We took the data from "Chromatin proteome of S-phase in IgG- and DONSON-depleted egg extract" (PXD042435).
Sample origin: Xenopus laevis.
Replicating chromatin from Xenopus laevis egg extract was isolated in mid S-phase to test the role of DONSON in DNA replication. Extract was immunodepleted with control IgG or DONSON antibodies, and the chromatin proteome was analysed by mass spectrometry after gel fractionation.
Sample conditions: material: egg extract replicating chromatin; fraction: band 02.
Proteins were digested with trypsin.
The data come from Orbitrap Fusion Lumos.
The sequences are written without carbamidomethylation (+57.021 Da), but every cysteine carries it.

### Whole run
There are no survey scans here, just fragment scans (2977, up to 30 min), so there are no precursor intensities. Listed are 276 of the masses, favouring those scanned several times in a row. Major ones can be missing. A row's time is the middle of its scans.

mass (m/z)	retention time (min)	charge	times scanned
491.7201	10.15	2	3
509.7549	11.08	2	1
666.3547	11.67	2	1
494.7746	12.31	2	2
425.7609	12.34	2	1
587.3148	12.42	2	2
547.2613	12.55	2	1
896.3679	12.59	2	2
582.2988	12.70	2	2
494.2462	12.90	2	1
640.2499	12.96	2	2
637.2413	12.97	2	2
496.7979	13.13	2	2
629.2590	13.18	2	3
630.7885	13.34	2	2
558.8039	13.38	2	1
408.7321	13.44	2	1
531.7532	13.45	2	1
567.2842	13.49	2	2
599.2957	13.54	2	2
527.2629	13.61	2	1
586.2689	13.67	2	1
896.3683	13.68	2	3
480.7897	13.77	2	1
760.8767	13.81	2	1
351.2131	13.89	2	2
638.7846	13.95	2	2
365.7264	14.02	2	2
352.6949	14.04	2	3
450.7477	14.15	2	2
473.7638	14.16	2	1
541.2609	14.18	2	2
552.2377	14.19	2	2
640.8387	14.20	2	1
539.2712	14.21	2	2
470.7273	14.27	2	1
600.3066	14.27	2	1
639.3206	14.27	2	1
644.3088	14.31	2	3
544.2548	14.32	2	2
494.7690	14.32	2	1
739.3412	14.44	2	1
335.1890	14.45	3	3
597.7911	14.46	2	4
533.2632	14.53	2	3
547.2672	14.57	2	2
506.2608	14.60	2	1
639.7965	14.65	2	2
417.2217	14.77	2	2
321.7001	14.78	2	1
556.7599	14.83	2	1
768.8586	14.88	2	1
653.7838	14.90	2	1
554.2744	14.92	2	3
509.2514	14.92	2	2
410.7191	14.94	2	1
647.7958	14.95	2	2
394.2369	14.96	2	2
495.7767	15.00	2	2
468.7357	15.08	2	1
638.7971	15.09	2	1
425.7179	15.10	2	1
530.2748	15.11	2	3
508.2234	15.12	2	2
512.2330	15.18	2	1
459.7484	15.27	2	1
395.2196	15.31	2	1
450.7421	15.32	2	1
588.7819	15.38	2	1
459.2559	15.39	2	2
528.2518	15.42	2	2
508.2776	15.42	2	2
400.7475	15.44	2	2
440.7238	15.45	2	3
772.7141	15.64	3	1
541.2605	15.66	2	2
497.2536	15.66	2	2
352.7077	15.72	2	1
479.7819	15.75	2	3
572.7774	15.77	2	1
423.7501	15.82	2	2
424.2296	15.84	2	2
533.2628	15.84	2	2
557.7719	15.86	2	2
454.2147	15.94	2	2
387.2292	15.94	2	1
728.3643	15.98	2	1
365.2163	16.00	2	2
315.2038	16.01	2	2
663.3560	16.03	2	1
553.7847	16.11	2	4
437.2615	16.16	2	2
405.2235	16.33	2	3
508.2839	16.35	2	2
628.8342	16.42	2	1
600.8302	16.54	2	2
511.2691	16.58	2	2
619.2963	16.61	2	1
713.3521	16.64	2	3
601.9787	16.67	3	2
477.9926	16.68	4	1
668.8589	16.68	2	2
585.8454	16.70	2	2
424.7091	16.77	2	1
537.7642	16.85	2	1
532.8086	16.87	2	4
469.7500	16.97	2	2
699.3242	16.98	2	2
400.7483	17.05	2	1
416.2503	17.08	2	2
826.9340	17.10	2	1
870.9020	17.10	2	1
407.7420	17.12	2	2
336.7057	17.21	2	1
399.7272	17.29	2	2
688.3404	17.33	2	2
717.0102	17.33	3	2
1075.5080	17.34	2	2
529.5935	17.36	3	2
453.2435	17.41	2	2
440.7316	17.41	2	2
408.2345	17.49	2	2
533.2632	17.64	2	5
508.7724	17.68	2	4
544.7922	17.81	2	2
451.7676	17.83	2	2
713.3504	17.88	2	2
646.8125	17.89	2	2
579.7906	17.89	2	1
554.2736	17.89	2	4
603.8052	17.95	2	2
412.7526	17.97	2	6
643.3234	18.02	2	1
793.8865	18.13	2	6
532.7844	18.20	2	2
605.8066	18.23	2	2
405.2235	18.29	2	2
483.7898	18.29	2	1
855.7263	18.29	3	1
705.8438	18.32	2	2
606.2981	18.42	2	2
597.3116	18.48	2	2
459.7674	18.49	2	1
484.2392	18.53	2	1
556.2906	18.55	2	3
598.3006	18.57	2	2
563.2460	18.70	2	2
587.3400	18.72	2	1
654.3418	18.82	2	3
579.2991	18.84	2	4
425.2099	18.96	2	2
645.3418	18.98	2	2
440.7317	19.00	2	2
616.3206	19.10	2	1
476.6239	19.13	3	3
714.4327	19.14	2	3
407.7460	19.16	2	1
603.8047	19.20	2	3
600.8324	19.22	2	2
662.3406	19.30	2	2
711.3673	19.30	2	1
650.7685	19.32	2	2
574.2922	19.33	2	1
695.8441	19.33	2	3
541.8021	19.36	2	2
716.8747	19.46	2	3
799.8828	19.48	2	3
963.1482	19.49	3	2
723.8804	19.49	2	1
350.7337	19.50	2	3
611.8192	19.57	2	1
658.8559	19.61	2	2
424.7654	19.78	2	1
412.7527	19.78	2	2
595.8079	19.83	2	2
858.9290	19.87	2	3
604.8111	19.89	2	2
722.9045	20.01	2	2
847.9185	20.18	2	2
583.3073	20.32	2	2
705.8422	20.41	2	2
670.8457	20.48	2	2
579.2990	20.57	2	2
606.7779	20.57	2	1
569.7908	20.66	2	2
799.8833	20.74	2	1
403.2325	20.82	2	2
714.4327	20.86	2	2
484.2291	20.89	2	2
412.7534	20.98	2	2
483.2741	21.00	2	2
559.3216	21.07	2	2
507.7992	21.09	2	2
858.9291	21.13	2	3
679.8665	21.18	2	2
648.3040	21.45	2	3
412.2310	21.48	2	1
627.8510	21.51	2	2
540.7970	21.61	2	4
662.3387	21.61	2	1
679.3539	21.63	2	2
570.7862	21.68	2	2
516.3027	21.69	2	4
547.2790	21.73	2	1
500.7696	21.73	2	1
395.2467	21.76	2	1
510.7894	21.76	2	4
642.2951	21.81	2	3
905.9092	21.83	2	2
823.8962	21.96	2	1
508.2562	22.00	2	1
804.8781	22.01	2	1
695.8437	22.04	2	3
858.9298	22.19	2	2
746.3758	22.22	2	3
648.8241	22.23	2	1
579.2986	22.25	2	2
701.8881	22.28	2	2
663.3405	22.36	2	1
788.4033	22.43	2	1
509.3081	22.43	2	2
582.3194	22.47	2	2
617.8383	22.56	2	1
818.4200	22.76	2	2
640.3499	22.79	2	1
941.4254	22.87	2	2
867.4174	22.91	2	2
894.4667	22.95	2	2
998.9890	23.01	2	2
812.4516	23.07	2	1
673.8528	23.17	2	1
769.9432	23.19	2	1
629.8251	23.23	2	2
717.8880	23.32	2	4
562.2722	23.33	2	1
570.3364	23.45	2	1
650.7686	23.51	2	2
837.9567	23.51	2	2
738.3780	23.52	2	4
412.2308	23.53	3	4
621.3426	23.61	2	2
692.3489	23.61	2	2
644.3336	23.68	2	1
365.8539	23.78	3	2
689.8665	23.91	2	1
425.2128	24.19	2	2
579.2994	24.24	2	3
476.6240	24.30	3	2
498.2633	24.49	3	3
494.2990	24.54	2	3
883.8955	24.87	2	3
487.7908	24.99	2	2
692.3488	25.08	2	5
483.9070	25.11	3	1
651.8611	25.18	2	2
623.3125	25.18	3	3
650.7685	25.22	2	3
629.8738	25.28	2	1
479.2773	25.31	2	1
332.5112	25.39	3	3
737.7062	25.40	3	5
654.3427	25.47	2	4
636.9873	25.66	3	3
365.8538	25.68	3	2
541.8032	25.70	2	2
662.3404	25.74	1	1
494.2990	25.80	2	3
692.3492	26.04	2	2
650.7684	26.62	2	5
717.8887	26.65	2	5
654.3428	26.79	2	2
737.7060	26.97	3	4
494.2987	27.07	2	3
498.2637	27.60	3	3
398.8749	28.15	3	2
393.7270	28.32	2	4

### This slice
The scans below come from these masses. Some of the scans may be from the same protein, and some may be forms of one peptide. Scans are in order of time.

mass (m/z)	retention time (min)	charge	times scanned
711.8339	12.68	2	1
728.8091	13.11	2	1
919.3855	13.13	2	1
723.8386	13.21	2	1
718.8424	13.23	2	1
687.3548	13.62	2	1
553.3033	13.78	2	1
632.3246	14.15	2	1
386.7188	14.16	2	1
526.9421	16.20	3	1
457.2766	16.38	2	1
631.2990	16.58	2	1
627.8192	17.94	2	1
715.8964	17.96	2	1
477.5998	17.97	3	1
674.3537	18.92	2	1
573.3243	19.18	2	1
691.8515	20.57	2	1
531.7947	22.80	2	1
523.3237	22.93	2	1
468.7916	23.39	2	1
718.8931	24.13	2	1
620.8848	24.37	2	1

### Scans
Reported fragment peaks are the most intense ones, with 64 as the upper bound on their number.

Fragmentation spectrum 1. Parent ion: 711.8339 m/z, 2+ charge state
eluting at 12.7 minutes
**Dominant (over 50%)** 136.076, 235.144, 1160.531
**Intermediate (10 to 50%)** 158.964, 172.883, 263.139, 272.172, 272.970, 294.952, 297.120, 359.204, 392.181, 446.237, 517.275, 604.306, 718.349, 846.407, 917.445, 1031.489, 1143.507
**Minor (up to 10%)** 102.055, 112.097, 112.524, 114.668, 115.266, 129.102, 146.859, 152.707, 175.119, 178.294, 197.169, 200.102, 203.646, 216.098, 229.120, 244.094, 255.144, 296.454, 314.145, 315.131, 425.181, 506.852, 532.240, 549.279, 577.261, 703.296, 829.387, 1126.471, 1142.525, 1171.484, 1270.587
Shortlist:
1. YVENAQNSASSPR	0.99
From: Nuclear pore complex protein Nup153 (ranbp2.L, A0A8J1MB46)
What each peak is:
mz,ion
102.06,immonium E
136.08,immonium Y
175.12,y1+
200.10,internal-AQ
216.10,internal-EN-CO
229.12,internal-VE
235.14,a2+
244.09,internal-EN
255.14,y2-NH3+
263.14,b2+
272.17,y2+
297.12,internal-ENA-H2O
314.15,internal-NAQ
315.13,internal-ENA
359.20,y3+
392.18,b3+
446.24,y4+
517.28,y5+
577.26,b5+
604.31,y6+
718.35,y7+
829.39,y8-NH3+
846.41,y8+
917.45,y9+
1031.49,y10+
1142.53,y11-H2O+
1143.51,y11-NH3+
1160.53,y11+

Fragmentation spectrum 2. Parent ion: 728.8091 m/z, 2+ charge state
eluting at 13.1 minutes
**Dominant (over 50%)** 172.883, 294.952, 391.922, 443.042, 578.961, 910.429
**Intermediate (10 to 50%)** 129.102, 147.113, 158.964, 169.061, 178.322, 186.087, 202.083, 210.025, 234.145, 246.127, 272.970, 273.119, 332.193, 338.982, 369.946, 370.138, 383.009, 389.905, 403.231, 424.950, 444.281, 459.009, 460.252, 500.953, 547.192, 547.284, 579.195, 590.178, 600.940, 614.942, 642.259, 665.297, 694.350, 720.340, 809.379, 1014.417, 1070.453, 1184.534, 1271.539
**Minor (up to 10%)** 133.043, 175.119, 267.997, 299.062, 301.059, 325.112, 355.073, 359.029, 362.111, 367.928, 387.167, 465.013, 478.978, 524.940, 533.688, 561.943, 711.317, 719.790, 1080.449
Shortlist:
1. ANSNCTDFSGAGQK	0.99
From: a variant or close relative of Nuclear pore complex protein Nup153 (ranbp2.L, A0A8J1MB46)
What each peak is:
mz,ion
129.10,y1-H2O+
133.04,immonium C(cam)
147.11,y1+
169.06,b2-NH3+
186.09,b2+
273.12,b3+
332.19,y3+
362.11,internal-SNC
370.14,b4-NH3+
387.17,b4+
403.23,y4+
460.25,y5+
547.19,b5+
547.28,y6+
694.35,y7+
809.38,y8+
910.43,y9+
1070.45,y10+
1271.54,y12+

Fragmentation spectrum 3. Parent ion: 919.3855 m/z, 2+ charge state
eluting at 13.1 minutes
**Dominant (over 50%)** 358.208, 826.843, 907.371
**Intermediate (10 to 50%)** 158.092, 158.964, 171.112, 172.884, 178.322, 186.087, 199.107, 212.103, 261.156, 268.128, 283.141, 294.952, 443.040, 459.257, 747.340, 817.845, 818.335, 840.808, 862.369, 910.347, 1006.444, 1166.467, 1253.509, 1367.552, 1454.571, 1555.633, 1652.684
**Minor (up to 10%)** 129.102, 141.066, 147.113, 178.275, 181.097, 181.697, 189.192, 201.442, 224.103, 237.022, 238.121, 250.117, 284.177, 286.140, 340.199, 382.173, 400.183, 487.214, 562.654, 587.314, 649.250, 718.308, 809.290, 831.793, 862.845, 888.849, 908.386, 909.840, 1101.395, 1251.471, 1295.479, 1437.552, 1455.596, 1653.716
Shortlist:
1. NAPTSNSCVCCQTPNK	0.99
From: a variant or close relative of Nuclear pore complex protein Nup153 (ranbp2.L, A0A8J1MB46)
What each peak is:
mz,ion
129.10,y1-H2O+
147.11,y1+
158.09,a2+
171.11,internal-PT-CO
181.10,internal-PT-H2O
186.09,b2+
199.11,internal-PT
212.10,internal-PN
261.16,y2+
268.13,internal-PTS-H2O
283.14,b3+
286.14,internal-PTS
340.20,y3-H2O+
358.21,y3+
400.18,internal-PTSN
459.26,y4+
487.21,internal-PTSNS
587.31,y5+
747.34,y6+
817.85,y14-H2O++
818.34,y14-NH3++
826.84,y14++
862.37,y15++
907.37,y7+
1006.44,y8+
1166.47,y9+
1251.47,b11+
1253.51,y10+
1367.55,y11+
1437.55,y12-NH3+
1454.57,y12+
1555.63,y13+
1652.68,y14+

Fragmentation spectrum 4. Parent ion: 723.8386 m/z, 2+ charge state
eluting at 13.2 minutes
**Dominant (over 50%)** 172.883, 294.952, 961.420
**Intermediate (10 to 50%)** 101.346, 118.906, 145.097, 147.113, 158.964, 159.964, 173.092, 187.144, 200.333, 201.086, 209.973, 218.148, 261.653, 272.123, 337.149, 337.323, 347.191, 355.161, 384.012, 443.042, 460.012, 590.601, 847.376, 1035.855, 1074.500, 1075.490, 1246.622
Shortlist:
1. EAATLNENQEEAK	0.99
From: Mki67 protein (mki67, Q0VA85)
What each peak is:
mz,ion
147.11,y1+
173.09,a2+
201.09,b2+
218.15,y2+
272.12,b3+
347.19,y3+
355.16,b4-H2O+
847.38,y7+
961.42,y8+
1074.50,y9+

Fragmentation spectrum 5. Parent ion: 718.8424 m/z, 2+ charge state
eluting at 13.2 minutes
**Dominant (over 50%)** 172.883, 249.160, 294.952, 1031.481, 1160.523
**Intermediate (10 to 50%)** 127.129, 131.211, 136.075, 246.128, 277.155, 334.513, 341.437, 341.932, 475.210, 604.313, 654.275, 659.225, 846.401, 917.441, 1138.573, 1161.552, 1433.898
Shortlist:
1. YIENAQNSASSPR	0.90
From: a variant or close relative of Nuclear pore complex protein Nup153 (ranbp2.L, A0A8J1MB46)
What each peak is:
mz,ion
136.08,immonium Y
249.16,a2+
277.16,b2+
846.40,y8+
917.44,y9+
1031.48,y10+
1160.52,y11+

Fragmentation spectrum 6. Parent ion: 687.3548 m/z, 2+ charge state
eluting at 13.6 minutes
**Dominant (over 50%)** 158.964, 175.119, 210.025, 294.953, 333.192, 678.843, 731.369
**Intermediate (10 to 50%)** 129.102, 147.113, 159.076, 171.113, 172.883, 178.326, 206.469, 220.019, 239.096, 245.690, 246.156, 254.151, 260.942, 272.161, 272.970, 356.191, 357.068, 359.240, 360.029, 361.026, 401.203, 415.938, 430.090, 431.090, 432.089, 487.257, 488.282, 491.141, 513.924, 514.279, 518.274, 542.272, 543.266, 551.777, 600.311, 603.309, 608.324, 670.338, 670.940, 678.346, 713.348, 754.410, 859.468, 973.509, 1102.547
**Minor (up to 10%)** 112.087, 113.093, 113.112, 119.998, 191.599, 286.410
Shortlist:
1. GTLENKQDELAR	0.99
From: Nucleoprotein TPR (XELAEV_18025631mg, A0A974D021)
What each peak is:
mz,ion
112.09,immonium R-NH3
159.08,b2+
175.12,y1+
246.16,y2+
254.15,b3-H2O+
272.16,b3+
359.24,y3+
401.20,b4+
487.26,y8++
488.28,y4+
543.27,y9-NH3++
551.78,y9++
603.31,y5+
608.32,y10++
678.35,precursor-H2O++
678.84,precursor-NH3++
731.37,y6+
859.47,y7+
973.51,y8+
1102.55,y9+

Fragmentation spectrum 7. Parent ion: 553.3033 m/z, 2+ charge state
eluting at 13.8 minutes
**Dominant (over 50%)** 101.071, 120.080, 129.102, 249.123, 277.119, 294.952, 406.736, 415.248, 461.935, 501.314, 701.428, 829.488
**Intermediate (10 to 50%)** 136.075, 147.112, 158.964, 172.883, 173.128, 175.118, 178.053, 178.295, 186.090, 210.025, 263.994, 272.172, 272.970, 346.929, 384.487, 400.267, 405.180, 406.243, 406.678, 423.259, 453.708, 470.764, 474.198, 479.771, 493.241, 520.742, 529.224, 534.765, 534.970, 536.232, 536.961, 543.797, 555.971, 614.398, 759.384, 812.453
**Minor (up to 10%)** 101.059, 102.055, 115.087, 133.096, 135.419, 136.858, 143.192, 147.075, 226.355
Shortlist:
1. FEQSLTKPR	0.99
From: Mki67 protein (mki67, Q0VA85)
What each peak is:
mz,ion
101.07,immonium Q
102.06,immonium E
120.08,immonium F
175.12,y1+
249.12,a2+
272.17,y2+
277.12,b2+
400.27,y3+
405.18,b3+
406.24,y7-H2O++
406.74,y7-NH3++
415.25,y7++
470.76,y8-H2O++
474.20,b4-H2O+
479.77,y8++
501.31,y4+
614.40,y5+
701.43,y6+
829.49,y7+

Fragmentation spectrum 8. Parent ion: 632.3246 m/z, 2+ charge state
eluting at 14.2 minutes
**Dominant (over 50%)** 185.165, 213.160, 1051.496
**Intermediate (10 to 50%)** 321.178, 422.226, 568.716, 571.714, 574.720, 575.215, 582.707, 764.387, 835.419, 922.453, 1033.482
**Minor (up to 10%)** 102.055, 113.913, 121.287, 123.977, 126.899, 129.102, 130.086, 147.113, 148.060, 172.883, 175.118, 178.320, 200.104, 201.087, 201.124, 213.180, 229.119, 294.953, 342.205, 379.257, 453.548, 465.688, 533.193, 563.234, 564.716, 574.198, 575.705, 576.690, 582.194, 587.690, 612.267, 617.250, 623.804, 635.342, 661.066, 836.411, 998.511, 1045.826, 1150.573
Shortlist:
1. IVESAENVTSSK	0.99
From: Mki67 protein (mki67, Q0VA85)
What each peak is:
mz,ion
102.06,immonium E
129.10,y1-H2O+
130.09,y1-NH3+
147.11,y1+
185.17,a2+
201.09,internal-AE
201.12,internal-VT
213.16,b2+
229.12,internal-VE
321.18,y3+
342.21,b3+
422.23,y4+
623.80,precursor-NH3++
635.34,y6+
764.39,y7+
835.42,y8+
922.45,y9+
1033.48,y10-H2O+
1051.50,y10+
1150.57,y11+

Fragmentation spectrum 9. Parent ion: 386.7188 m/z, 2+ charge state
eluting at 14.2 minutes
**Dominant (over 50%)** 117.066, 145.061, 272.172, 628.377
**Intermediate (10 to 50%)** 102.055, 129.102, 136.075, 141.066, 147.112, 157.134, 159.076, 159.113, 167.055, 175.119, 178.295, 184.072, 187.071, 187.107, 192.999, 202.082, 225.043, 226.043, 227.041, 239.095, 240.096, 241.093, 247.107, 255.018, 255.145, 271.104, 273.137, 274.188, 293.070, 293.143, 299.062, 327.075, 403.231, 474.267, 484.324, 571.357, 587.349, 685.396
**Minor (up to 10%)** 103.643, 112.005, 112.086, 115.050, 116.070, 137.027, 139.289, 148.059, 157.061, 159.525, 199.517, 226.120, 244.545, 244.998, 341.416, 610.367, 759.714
Shortlist:
1. SGGSVIPR	0.99
From: Mki67 protein (mki67, Q0VA85)
What each peak is:
mz,ion
112.09,immonium R-NH3
115.05,internal-GG
117.07,a2+
145.06,b2+
159.11,internal-SV-CO
175.12,y1+
184.07,b3-H2O+
187.11,internal-SV
202.08,b3+
255.15,y2-NH3+
271.10,b4-H2O+
272.17,y2+
484.32,y4+
571.36,y5+
610.37,y6-H2O+
628.38,y6+
685.40,y7+

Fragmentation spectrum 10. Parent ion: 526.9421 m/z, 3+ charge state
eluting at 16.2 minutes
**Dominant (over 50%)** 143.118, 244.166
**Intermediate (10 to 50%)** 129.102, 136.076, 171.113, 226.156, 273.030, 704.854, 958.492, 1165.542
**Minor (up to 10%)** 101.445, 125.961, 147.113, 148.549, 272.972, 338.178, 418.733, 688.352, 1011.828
Shortlist:
1. AVSSYISVQERDPK	0.90
From: a variant or close relative of Nuclear pore complex protein Nup153 (ranbp2.L, A0A8J1MB46)
What each peak is:
mz,ion
129.10,y1-H2O+
136.08,immonium Y
143.12,a2+
147.11,y1+
171.11,b2+
226.16,y2-H2O+
244.17,y2+
704.85,y12++
958.49,y8+

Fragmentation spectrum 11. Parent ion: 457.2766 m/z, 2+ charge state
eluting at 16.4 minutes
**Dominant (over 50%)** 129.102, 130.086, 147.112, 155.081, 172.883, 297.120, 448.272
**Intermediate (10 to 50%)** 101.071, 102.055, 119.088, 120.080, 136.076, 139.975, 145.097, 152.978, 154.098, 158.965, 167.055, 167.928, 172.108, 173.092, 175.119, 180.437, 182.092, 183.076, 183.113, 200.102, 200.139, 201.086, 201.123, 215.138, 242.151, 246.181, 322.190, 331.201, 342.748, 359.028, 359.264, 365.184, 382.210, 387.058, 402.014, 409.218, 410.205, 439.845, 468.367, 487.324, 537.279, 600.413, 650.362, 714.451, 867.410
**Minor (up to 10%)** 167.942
Shortlist:
1. QANIQLVK	0.99
From: Mki67 protein (mki67, Q0VA85)
What each peak is:
mz,ion
101.07,a1+
129.10,y1-H2O+
130.09,y1-NH3+
147.11,y1+
172.11,a2+
182.09,b2-H2O+
183.08,b2-NH3+
200.10,b2+
242.15,internal-IQ
246.18,y2+
297.12,b3-NH3+
359.26,y3+
409.22,b4-H2O+
410.21,b4-NH3+
448.27,precursor-H2O++
487.32,y4+
537.28,b5-H2O+
600.41,y5+
650.36,b6-H2O+
714.45,y6+

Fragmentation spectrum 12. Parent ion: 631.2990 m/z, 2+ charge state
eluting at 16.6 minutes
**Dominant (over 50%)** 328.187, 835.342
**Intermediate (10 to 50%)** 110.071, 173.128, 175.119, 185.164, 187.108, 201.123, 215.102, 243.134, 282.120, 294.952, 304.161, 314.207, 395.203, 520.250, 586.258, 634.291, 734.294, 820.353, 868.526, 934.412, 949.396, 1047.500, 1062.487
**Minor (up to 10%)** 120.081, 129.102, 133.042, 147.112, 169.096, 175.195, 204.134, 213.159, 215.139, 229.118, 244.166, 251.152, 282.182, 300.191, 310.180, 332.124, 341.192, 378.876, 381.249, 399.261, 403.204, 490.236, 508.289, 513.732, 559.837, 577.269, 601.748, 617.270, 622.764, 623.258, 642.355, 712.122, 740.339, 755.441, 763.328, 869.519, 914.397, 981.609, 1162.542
Shortlist:
1. VDLVTGEEDER	0.99
From: a variant or close relative of Nuclear pore complex protein Nup153 (ranbp2.L, A0A8J1MB46)
What each peak is:
mz,ion
175.12,y1+
187.11,a2+
215.10,b2+
300.19,a3+
304.16,y2+
310.18,b3-H2O+
328.19,b3+
734.29,y6+
835.34,y7+
934.41,y8+
1047.50,y9+
Another precursor seems to contribute: SLLEGEGSSGGGGR (2+, m/z 631.80): b2+ 201.12, b3+ 314.21, y5+ 403.20, y6+ 490.24, y7+ 577.27, y8+ 634.29, y10+ 820.35, y11+ 949.40, y12+ 1062.49

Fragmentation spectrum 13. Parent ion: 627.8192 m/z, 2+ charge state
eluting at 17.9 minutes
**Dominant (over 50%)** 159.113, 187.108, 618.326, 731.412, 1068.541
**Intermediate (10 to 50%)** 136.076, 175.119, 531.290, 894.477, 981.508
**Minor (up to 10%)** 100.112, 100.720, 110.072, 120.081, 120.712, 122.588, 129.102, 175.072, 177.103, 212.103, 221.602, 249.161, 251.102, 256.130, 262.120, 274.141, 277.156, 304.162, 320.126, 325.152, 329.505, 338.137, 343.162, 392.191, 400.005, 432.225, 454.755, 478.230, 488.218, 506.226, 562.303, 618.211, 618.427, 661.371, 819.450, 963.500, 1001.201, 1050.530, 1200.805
Shortlist:
1. SVSSYISVQER	0.99
From: Nuclear pore complex protein Nup153 (ranbp2.L, A0A8J1MB46)
What each peak is:
mz,ion
136.08,immonium Y
159.11,a2+
175.07,internal-SS
175.12,y1+
187.11,b2+
249.16,internal-YI-CO
256.13,b3-H2O+
274.14,b3+
277.16,internal-YI
304.16,y2+
320.13,internal-SSY-H2O
338.14,internal-SSY
343.16,b4-H2O+
432.23,y3+
506.23,b5-H2O+
531.29,y4+
618.33,y5+
731.41,y6+
894.48,y7+
963.50,y8-H2O+
981.51,y8+
1050.53,y9-H2O+
1068.54,y9+

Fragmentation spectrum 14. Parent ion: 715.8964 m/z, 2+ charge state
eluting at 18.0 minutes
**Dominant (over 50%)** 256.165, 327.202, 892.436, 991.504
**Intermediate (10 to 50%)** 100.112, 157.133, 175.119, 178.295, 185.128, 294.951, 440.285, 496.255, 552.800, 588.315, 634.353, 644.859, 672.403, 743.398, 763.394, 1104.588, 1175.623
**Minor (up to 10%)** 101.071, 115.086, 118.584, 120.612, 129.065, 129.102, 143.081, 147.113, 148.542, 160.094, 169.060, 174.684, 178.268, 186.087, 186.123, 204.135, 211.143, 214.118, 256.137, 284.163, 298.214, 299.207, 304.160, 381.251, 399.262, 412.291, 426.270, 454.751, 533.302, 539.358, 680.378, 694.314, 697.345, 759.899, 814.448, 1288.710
Shortlist:
1. AAIAIVEETTKER	0.99
From: a variant or close relative of Nuclear pore complex protein Nup153 (ranbp2.L, A0A8J1MB46)
What each peak is:
mz,ion
115.09,a2+
143.08,b2+
157.13,internal-AI-CO
175.12,y1+
185.13,internal-AI
256.17,b3+
298.21,internal-IAI
299.21,a4+
304.16,y2+
327.20,b4+
412.29,a5+
440.29,b5+
496.26,y8++
533.30,y4+
539.36,b6+
552.80,y9++
588.32,y10++
634.35,y5+
644.86,y11++
680.38,y12++
763.39,y6+
892.44,y7+
991.50,y8+
1104.59,y9+
1175.62,y10+
1288.71,y11+

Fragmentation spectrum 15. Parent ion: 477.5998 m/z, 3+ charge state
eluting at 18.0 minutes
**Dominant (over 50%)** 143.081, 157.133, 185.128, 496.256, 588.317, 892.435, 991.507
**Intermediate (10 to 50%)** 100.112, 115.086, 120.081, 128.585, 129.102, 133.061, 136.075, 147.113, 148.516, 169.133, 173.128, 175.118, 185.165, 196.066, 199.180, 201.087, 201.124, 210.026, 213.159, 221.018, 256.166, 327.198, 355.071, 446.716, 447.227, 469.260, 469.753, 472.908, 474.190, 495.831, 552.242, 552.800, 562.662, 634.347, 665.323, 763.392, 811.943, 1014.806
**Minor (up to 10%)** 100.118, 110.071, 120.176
The same neutral mass as scan 14, at another charge and at about the same time. Shared peaks include that scan's y1+, y5+, y6+, y7+, y8+, y8++, y9++ and y10++.
Shortlist:
1. AAIAIVEETTKER	0.99
From: a variant or close relative of Nuclear pore complex protein Nup153 (ranbp2.L, A0A8J1MB46)
What each peak is:
mz,ion
115.09,a2+
143.08,b2+
157.13,internal-AI-CO
175.12,y1+
185.13,internal-AI
185.17,internal-IV-CO
213.16,internal-IV
256.17,b3+
327.20,b4+
446.72,y7++
496.26,y8++
552.80,y9++
588.32,y10++
634.35,y5+
763.39,y6+
892.44,y7+
991.51,y8+

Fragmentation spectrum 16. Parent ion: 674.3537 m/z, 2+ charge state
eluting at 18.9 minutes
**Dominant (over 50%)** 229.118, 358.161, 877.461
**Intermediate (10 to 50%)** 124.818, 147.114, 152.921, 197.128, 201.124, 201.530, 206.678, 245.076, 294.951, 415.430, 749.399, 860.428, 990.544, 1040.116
Shortlist:
1. LDEIQSSEVSIK	0.90
From: Nucleoprotein TPR (XELAEV_18025631mg, A0A974D021)
What each peak is:
mz,ion
147.11,y1+
201.12,a2+
229.12,b2+
245.08,internal-DE
358.16,b3+
749.40,y7+
860.43,y8-NH3+
877.46,y8+
990.54,y9+

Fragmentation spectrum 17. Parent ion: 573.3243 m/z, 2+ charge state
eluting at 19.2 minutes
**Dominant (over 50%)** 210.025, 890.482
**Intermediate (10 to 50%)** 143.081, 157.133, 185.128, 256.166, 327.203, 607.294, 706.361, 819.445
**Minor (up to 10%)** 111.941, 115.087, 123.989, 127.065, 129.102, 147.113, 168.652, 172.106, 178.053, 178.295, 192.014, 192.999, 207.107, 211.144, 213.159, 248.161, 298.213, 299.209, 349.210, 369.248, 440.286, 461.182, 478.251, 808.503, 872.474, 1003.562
Relative to scan 15, the neutral mass is about 285.14 Da lighter. Shared peaks include scan 15's b2+, b3+ and b4+. Shifted by that mass: that scan's y5+ to 349.21 (y3+ here), y6+ to 478.25 (y4+ here), y7+ to 607.29 (y5+ here), y8+ to 706.36 (y6+ here).
Shortlist:
1. AAIAIVEETTK	0.99
From: a variant or close relative of Nuclear pore complex protein Nup153 (ranbp2.L, A0A8J1MB46)
What each peak is:
mz,ion
115.09,a2+
129.10,y1-H2O+
143.08,b2+
147.11,y1+
157.13,internal-AI-CO
185.13,internal-AI
213.16,internal-IV
248.16,y2+
256.17,b3+
298.21,internal-IAI
299.21,a4+
327.20,b4+
349.21,y3+
369.25,internal-AIAI
440.29,b5+
478.25,y4+
607.29,y5+
706.36,y6+
819.45,y7+
872.47,y8-H2O+
890.48,y8+
1003.56,y9+

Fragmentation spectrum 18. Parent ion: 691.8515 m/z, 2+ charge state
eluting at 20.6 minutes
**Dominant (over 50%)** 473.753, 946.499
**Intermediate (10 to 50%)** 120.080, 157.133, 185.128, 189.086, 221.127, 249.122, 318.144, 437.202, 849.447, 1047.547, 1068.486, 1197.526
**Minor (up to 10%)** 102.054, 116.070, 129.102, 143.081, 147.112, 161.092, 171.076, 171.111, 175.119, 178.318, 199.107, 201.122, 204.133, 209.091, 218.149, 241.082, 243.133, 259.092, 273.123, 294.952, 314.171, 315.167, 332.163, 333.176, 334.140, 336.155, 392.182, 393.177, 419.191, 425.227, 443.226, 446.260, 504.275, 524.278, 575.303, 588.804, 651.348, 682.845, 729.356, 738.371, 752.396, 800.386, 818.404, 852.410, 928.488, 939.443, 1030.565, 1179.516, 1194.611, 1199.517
Shortlist:
1. STFTPPTFGTQAK	0.99
From: a variant or close relative of Nuclear pore complex protein Nup153 (ranbp2.L, A0A8J1MB46)
What each peak is:
mz,ion
120.08,immonium F
129.10,y1-H2O+
147.11,y1+
161.09,a2+
171.08,b2-H2O+
171.11,internal-TP-CO
189.09,b2+
199.11,internal-TP
201.12,y2-NH3+
218.15,y2+
221.13,internal-TF-CO
249.12,internal-TF
318.14,b3-H2O+
336.16,b3+
419.19,b4-H2O+
425.23,y8++
437.20,b4+
443.23,internal-FTPP
473.75,y9++
504.28,y5+
524.28,y10++
588.80,y11-H2O++
651.35,y6+
682.85,precursor-H2O++
752.40,y7+
849.45,y8+
928.49,y9-H2O+
946.50,y9+
1047.55,y10+
1194.61,y11+
Another precursor seems to contribute: ALEESNYELEGK (2+, m/z 691.33): b2+ 185.13, y2+ 204.13, b3+ 314.17, y3+ 333.18, y4+ 446.26, y5+ 575.30, y6+ 738.37, y7+ 852.41, y8+ 939.44, y9+ 1068.49, y10+ 1197.53

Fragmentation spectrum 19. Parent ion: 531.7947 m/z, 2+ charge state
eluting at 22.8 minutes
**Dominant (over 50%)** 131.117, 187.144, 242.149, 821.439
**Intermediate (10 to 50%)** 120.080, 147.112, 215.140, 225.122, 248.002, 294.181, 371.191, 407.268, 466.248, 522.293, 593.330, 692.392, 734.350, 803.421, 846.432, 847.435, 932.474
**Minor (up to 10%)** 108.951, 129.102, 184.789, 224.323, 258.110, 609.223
Shortlist:
1. LQEVADLFK	0.99
From: a variant or close relative of Nuclear pore complex protein Nup153 (ranbp2.L, A0A8J1MB46)
What each peak is:
mz,ion
120.08,immonium F
129.10,y1-H2O+
147.11,y1+
225.12,b2-NH3+
242.15,b2+
258.11,internal-QE
294.18,y2+
371.19,b3+
407.27,y3+
466.25,y8-H2O++
522.29,y4+
593.33,y5+
692.39,y6+
803.42,y7-H2O+
821.44,y7+
932.47,y8-NH3+

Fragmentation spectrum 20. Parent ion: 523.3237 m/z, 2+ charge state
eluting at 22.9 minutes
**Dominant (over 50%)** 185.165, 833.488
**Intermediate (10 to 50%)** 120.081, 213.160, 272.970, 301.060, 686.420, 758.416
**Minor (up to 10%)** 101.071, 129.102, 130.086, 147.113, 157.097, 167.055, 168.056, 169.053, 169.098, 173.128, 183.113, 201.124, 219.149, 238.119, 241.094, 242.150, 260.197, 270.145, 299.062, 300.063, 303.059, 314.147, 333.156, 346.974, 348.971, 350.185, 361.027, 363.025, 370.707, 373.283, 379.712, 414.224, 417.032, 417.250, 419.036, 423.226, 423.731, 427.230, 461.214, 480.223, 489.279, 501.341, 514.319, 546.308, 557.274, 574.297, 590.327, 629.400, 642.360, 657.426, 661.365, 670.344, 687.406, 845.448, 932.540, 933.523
Shortlist:
1. LVFGQQLLK	0.99
From: a variant or close relative of Nuclear pore complex protein Nup153 (ranbp2.L, A0A8J1MB46)
What each peak is:
mz,ion
101.07,immonium Q
120.08,immonium F
129.10,y1-H2O+
130.09,y1-NH3+
147.11,y1+
185.17,a2+
213.16,b2+
242.15,internal-QL
260.20,y2+
314.15,internal-GQQ
333.16,internal-FGQ
373.28,y3+
417.25,b4+
427.23,internal-GQQL
461.21,internal-FGQQ
501.34,y4+
514.32,precursor-H2O++
629.40,y5+
686.42,y6+
833.49,y7+

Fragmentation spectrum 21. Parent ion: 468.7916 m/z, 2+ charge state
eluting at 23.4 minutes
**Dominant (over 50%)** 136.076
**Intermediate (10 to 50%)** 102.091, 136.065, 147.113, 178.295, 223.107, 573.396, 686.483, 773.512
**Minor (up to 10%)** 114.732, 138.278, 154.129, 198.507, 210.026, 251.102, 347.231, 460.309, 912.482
Shortlist:
1. YSLLTLVK	0.99
From: KIAA1109 L homeolog isoform X1 (kiaa1109.L, A0A8J1M4P9)
What each peak is:
mz,ion
136.08,immonium Y
147.11,y1+
223.11,a2+
251.10,b2+
460.31,y4+
573.40,y5+
686.48,y6+
773.51,y7+

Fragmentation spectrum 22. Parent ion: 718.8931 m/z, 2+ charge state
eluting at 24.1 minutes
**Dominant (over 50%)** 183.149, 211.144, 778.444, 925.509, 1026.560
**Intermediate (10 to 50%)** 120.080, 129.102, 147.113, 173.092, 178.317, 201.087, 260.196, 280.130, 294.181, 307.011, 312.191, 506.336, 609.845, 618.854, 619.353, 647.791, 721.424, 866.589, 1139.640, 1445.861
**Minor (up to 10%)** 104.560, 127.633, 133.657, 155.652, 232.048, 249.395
Shortlist:
1. EAPLTFGSQFVLK	0.99
From: a variant or close relative of Nuclear pore complex protein Nup153 (ranbp2.L, A0A8J1MB46)
What each peak is:
mz,ion
120.08,immonium F
129.10,y1-H2O+
147.11,y1+
173.09,a2+
183.15,internal-PL-CO
201.09,b2+
211.14,internal-PL
260.20,y2+
280.13,b3-H2O+
294.18,internal-PLT-H2O
312.19,internal-PLT
506.34,y4+
609.85,y11-H2O++
618.85,y11++
619.35,y11++ isotope
721.42,y6+
778.44,y7+
925.51,y8+
1026.56,y9+
1139.64,y10+

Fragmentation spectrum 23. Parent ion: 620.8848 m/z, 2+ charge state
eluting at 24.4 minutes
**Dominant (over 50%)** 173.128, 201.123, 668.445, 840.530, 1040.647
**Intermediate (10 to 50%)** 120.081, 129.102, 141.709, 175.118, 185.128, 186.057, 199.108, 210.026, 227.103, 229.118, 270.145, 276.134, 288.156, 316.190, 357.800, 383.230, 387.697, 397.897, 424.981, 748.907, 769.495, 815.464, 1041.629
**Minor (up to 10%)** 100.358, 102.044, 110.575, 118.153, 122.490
Shortlist:
1. SLSLATPLAVIR	0.99
From: Mki67 protein (mki67, Q0VA85)
What each peak is:
mz,ion
173.13,a2+
175.12,y1+
185.13,internal-LA
199.11,internal-TP
201.12,b2+
270.15,b3-H2O+
288.16,b3+
383.23,b4-H2O+
668.45,y6+
769.50,y7+
840.53,y8+
1040.65,y10+

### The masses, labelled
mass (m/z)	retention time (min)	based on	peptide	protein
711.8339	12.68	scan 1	YVENAQNSASSPR	ranbp2.L
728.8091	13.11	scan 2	ANSNCTDFSGAGQK	a variant or close relative of ranbp2.L
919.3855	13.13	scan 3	NAPTSNSCVCCQTPNK	a variant or close relative of ranbp2.L
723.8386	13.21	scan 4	EAATLNENQEEAK	mki67
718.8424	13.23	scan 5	YIENAQNSASSPR	a variant or close relative of ranbp2.L
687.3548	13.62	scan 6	GTLENKQDELAR	Nucleoprotein TPR (A0A974D021)
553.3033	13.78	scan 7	FEQSLTKPR	mki67
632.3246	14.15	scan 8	IVESAENVTSSK	mki67
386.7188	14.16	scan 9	SGGSVIPR	mki67
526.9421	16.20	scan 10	AVSSYISVQERDPK	a variant or close relative of ranbp2.L
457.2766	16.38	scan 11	QANIQLVK	mki67
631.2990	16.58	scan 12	VDLVTGEEDER	a variant or close relative of ranbp2.L
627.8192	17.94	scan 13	SVSSYISVQER	ranbp2.L
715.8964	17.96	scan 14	AAIAIVEETTKER	a variant or close relative of ranbp2.L
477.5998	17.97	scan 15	AAIAIVEETTKER	a variant or close relative of ranbp2.L
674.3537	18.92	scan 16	LDEIQSSEVSIK	Nucleoprotein TPR (A0A974D021)
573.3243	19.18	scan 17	AAIAIVEETTK	a variant or close relative of ranbp2.L
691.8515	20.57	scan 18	STFTPPTFGTQAK	a variant or close relative of ranbp2.L
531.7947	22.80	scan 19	LQEVADLFK	a variant or close relative of ranbp2.L
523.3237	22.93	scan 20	LVFGQQLLK	a variant or close relative of ranbp2.L
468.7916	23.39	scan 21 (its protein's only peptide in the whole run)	YSLLTLVK	KIAA1109 L homeolog isoform X1 (A0A8J1M4P9) (rests on one peptide)
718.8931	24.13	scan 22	EAPLTFGSQFVLK	a variant or close relative of ranbp2.L
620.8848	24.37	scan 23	SLSLATPLAVIR	mki67

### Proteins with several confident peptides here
- Scans 1, 2, 3, 5, 10, 12, 13, 14, 15, 17, 18, 19, 20 and 22: 13 peptides of Nuclear pore complex protein Nup153 (ranbp2.L, A0A8J1MB46) or of its close relatives.
- Scans 4, 7, 8, 9, 11 and 23: 6 peptides of Mki67 protein (mki67, Q0VA85). These scans cover residues 98-106, 295-302, 377-388, 1182-1194, 1939-1946 and 2031-2042 of its 2080 residues.
- Scans 6 and 16: 2 peptides of Nucleoprotein TPR (XELAEV_18025631mg, A0A974D021). These scans cover residues 166-177 and 224-235 of its 2321 residues.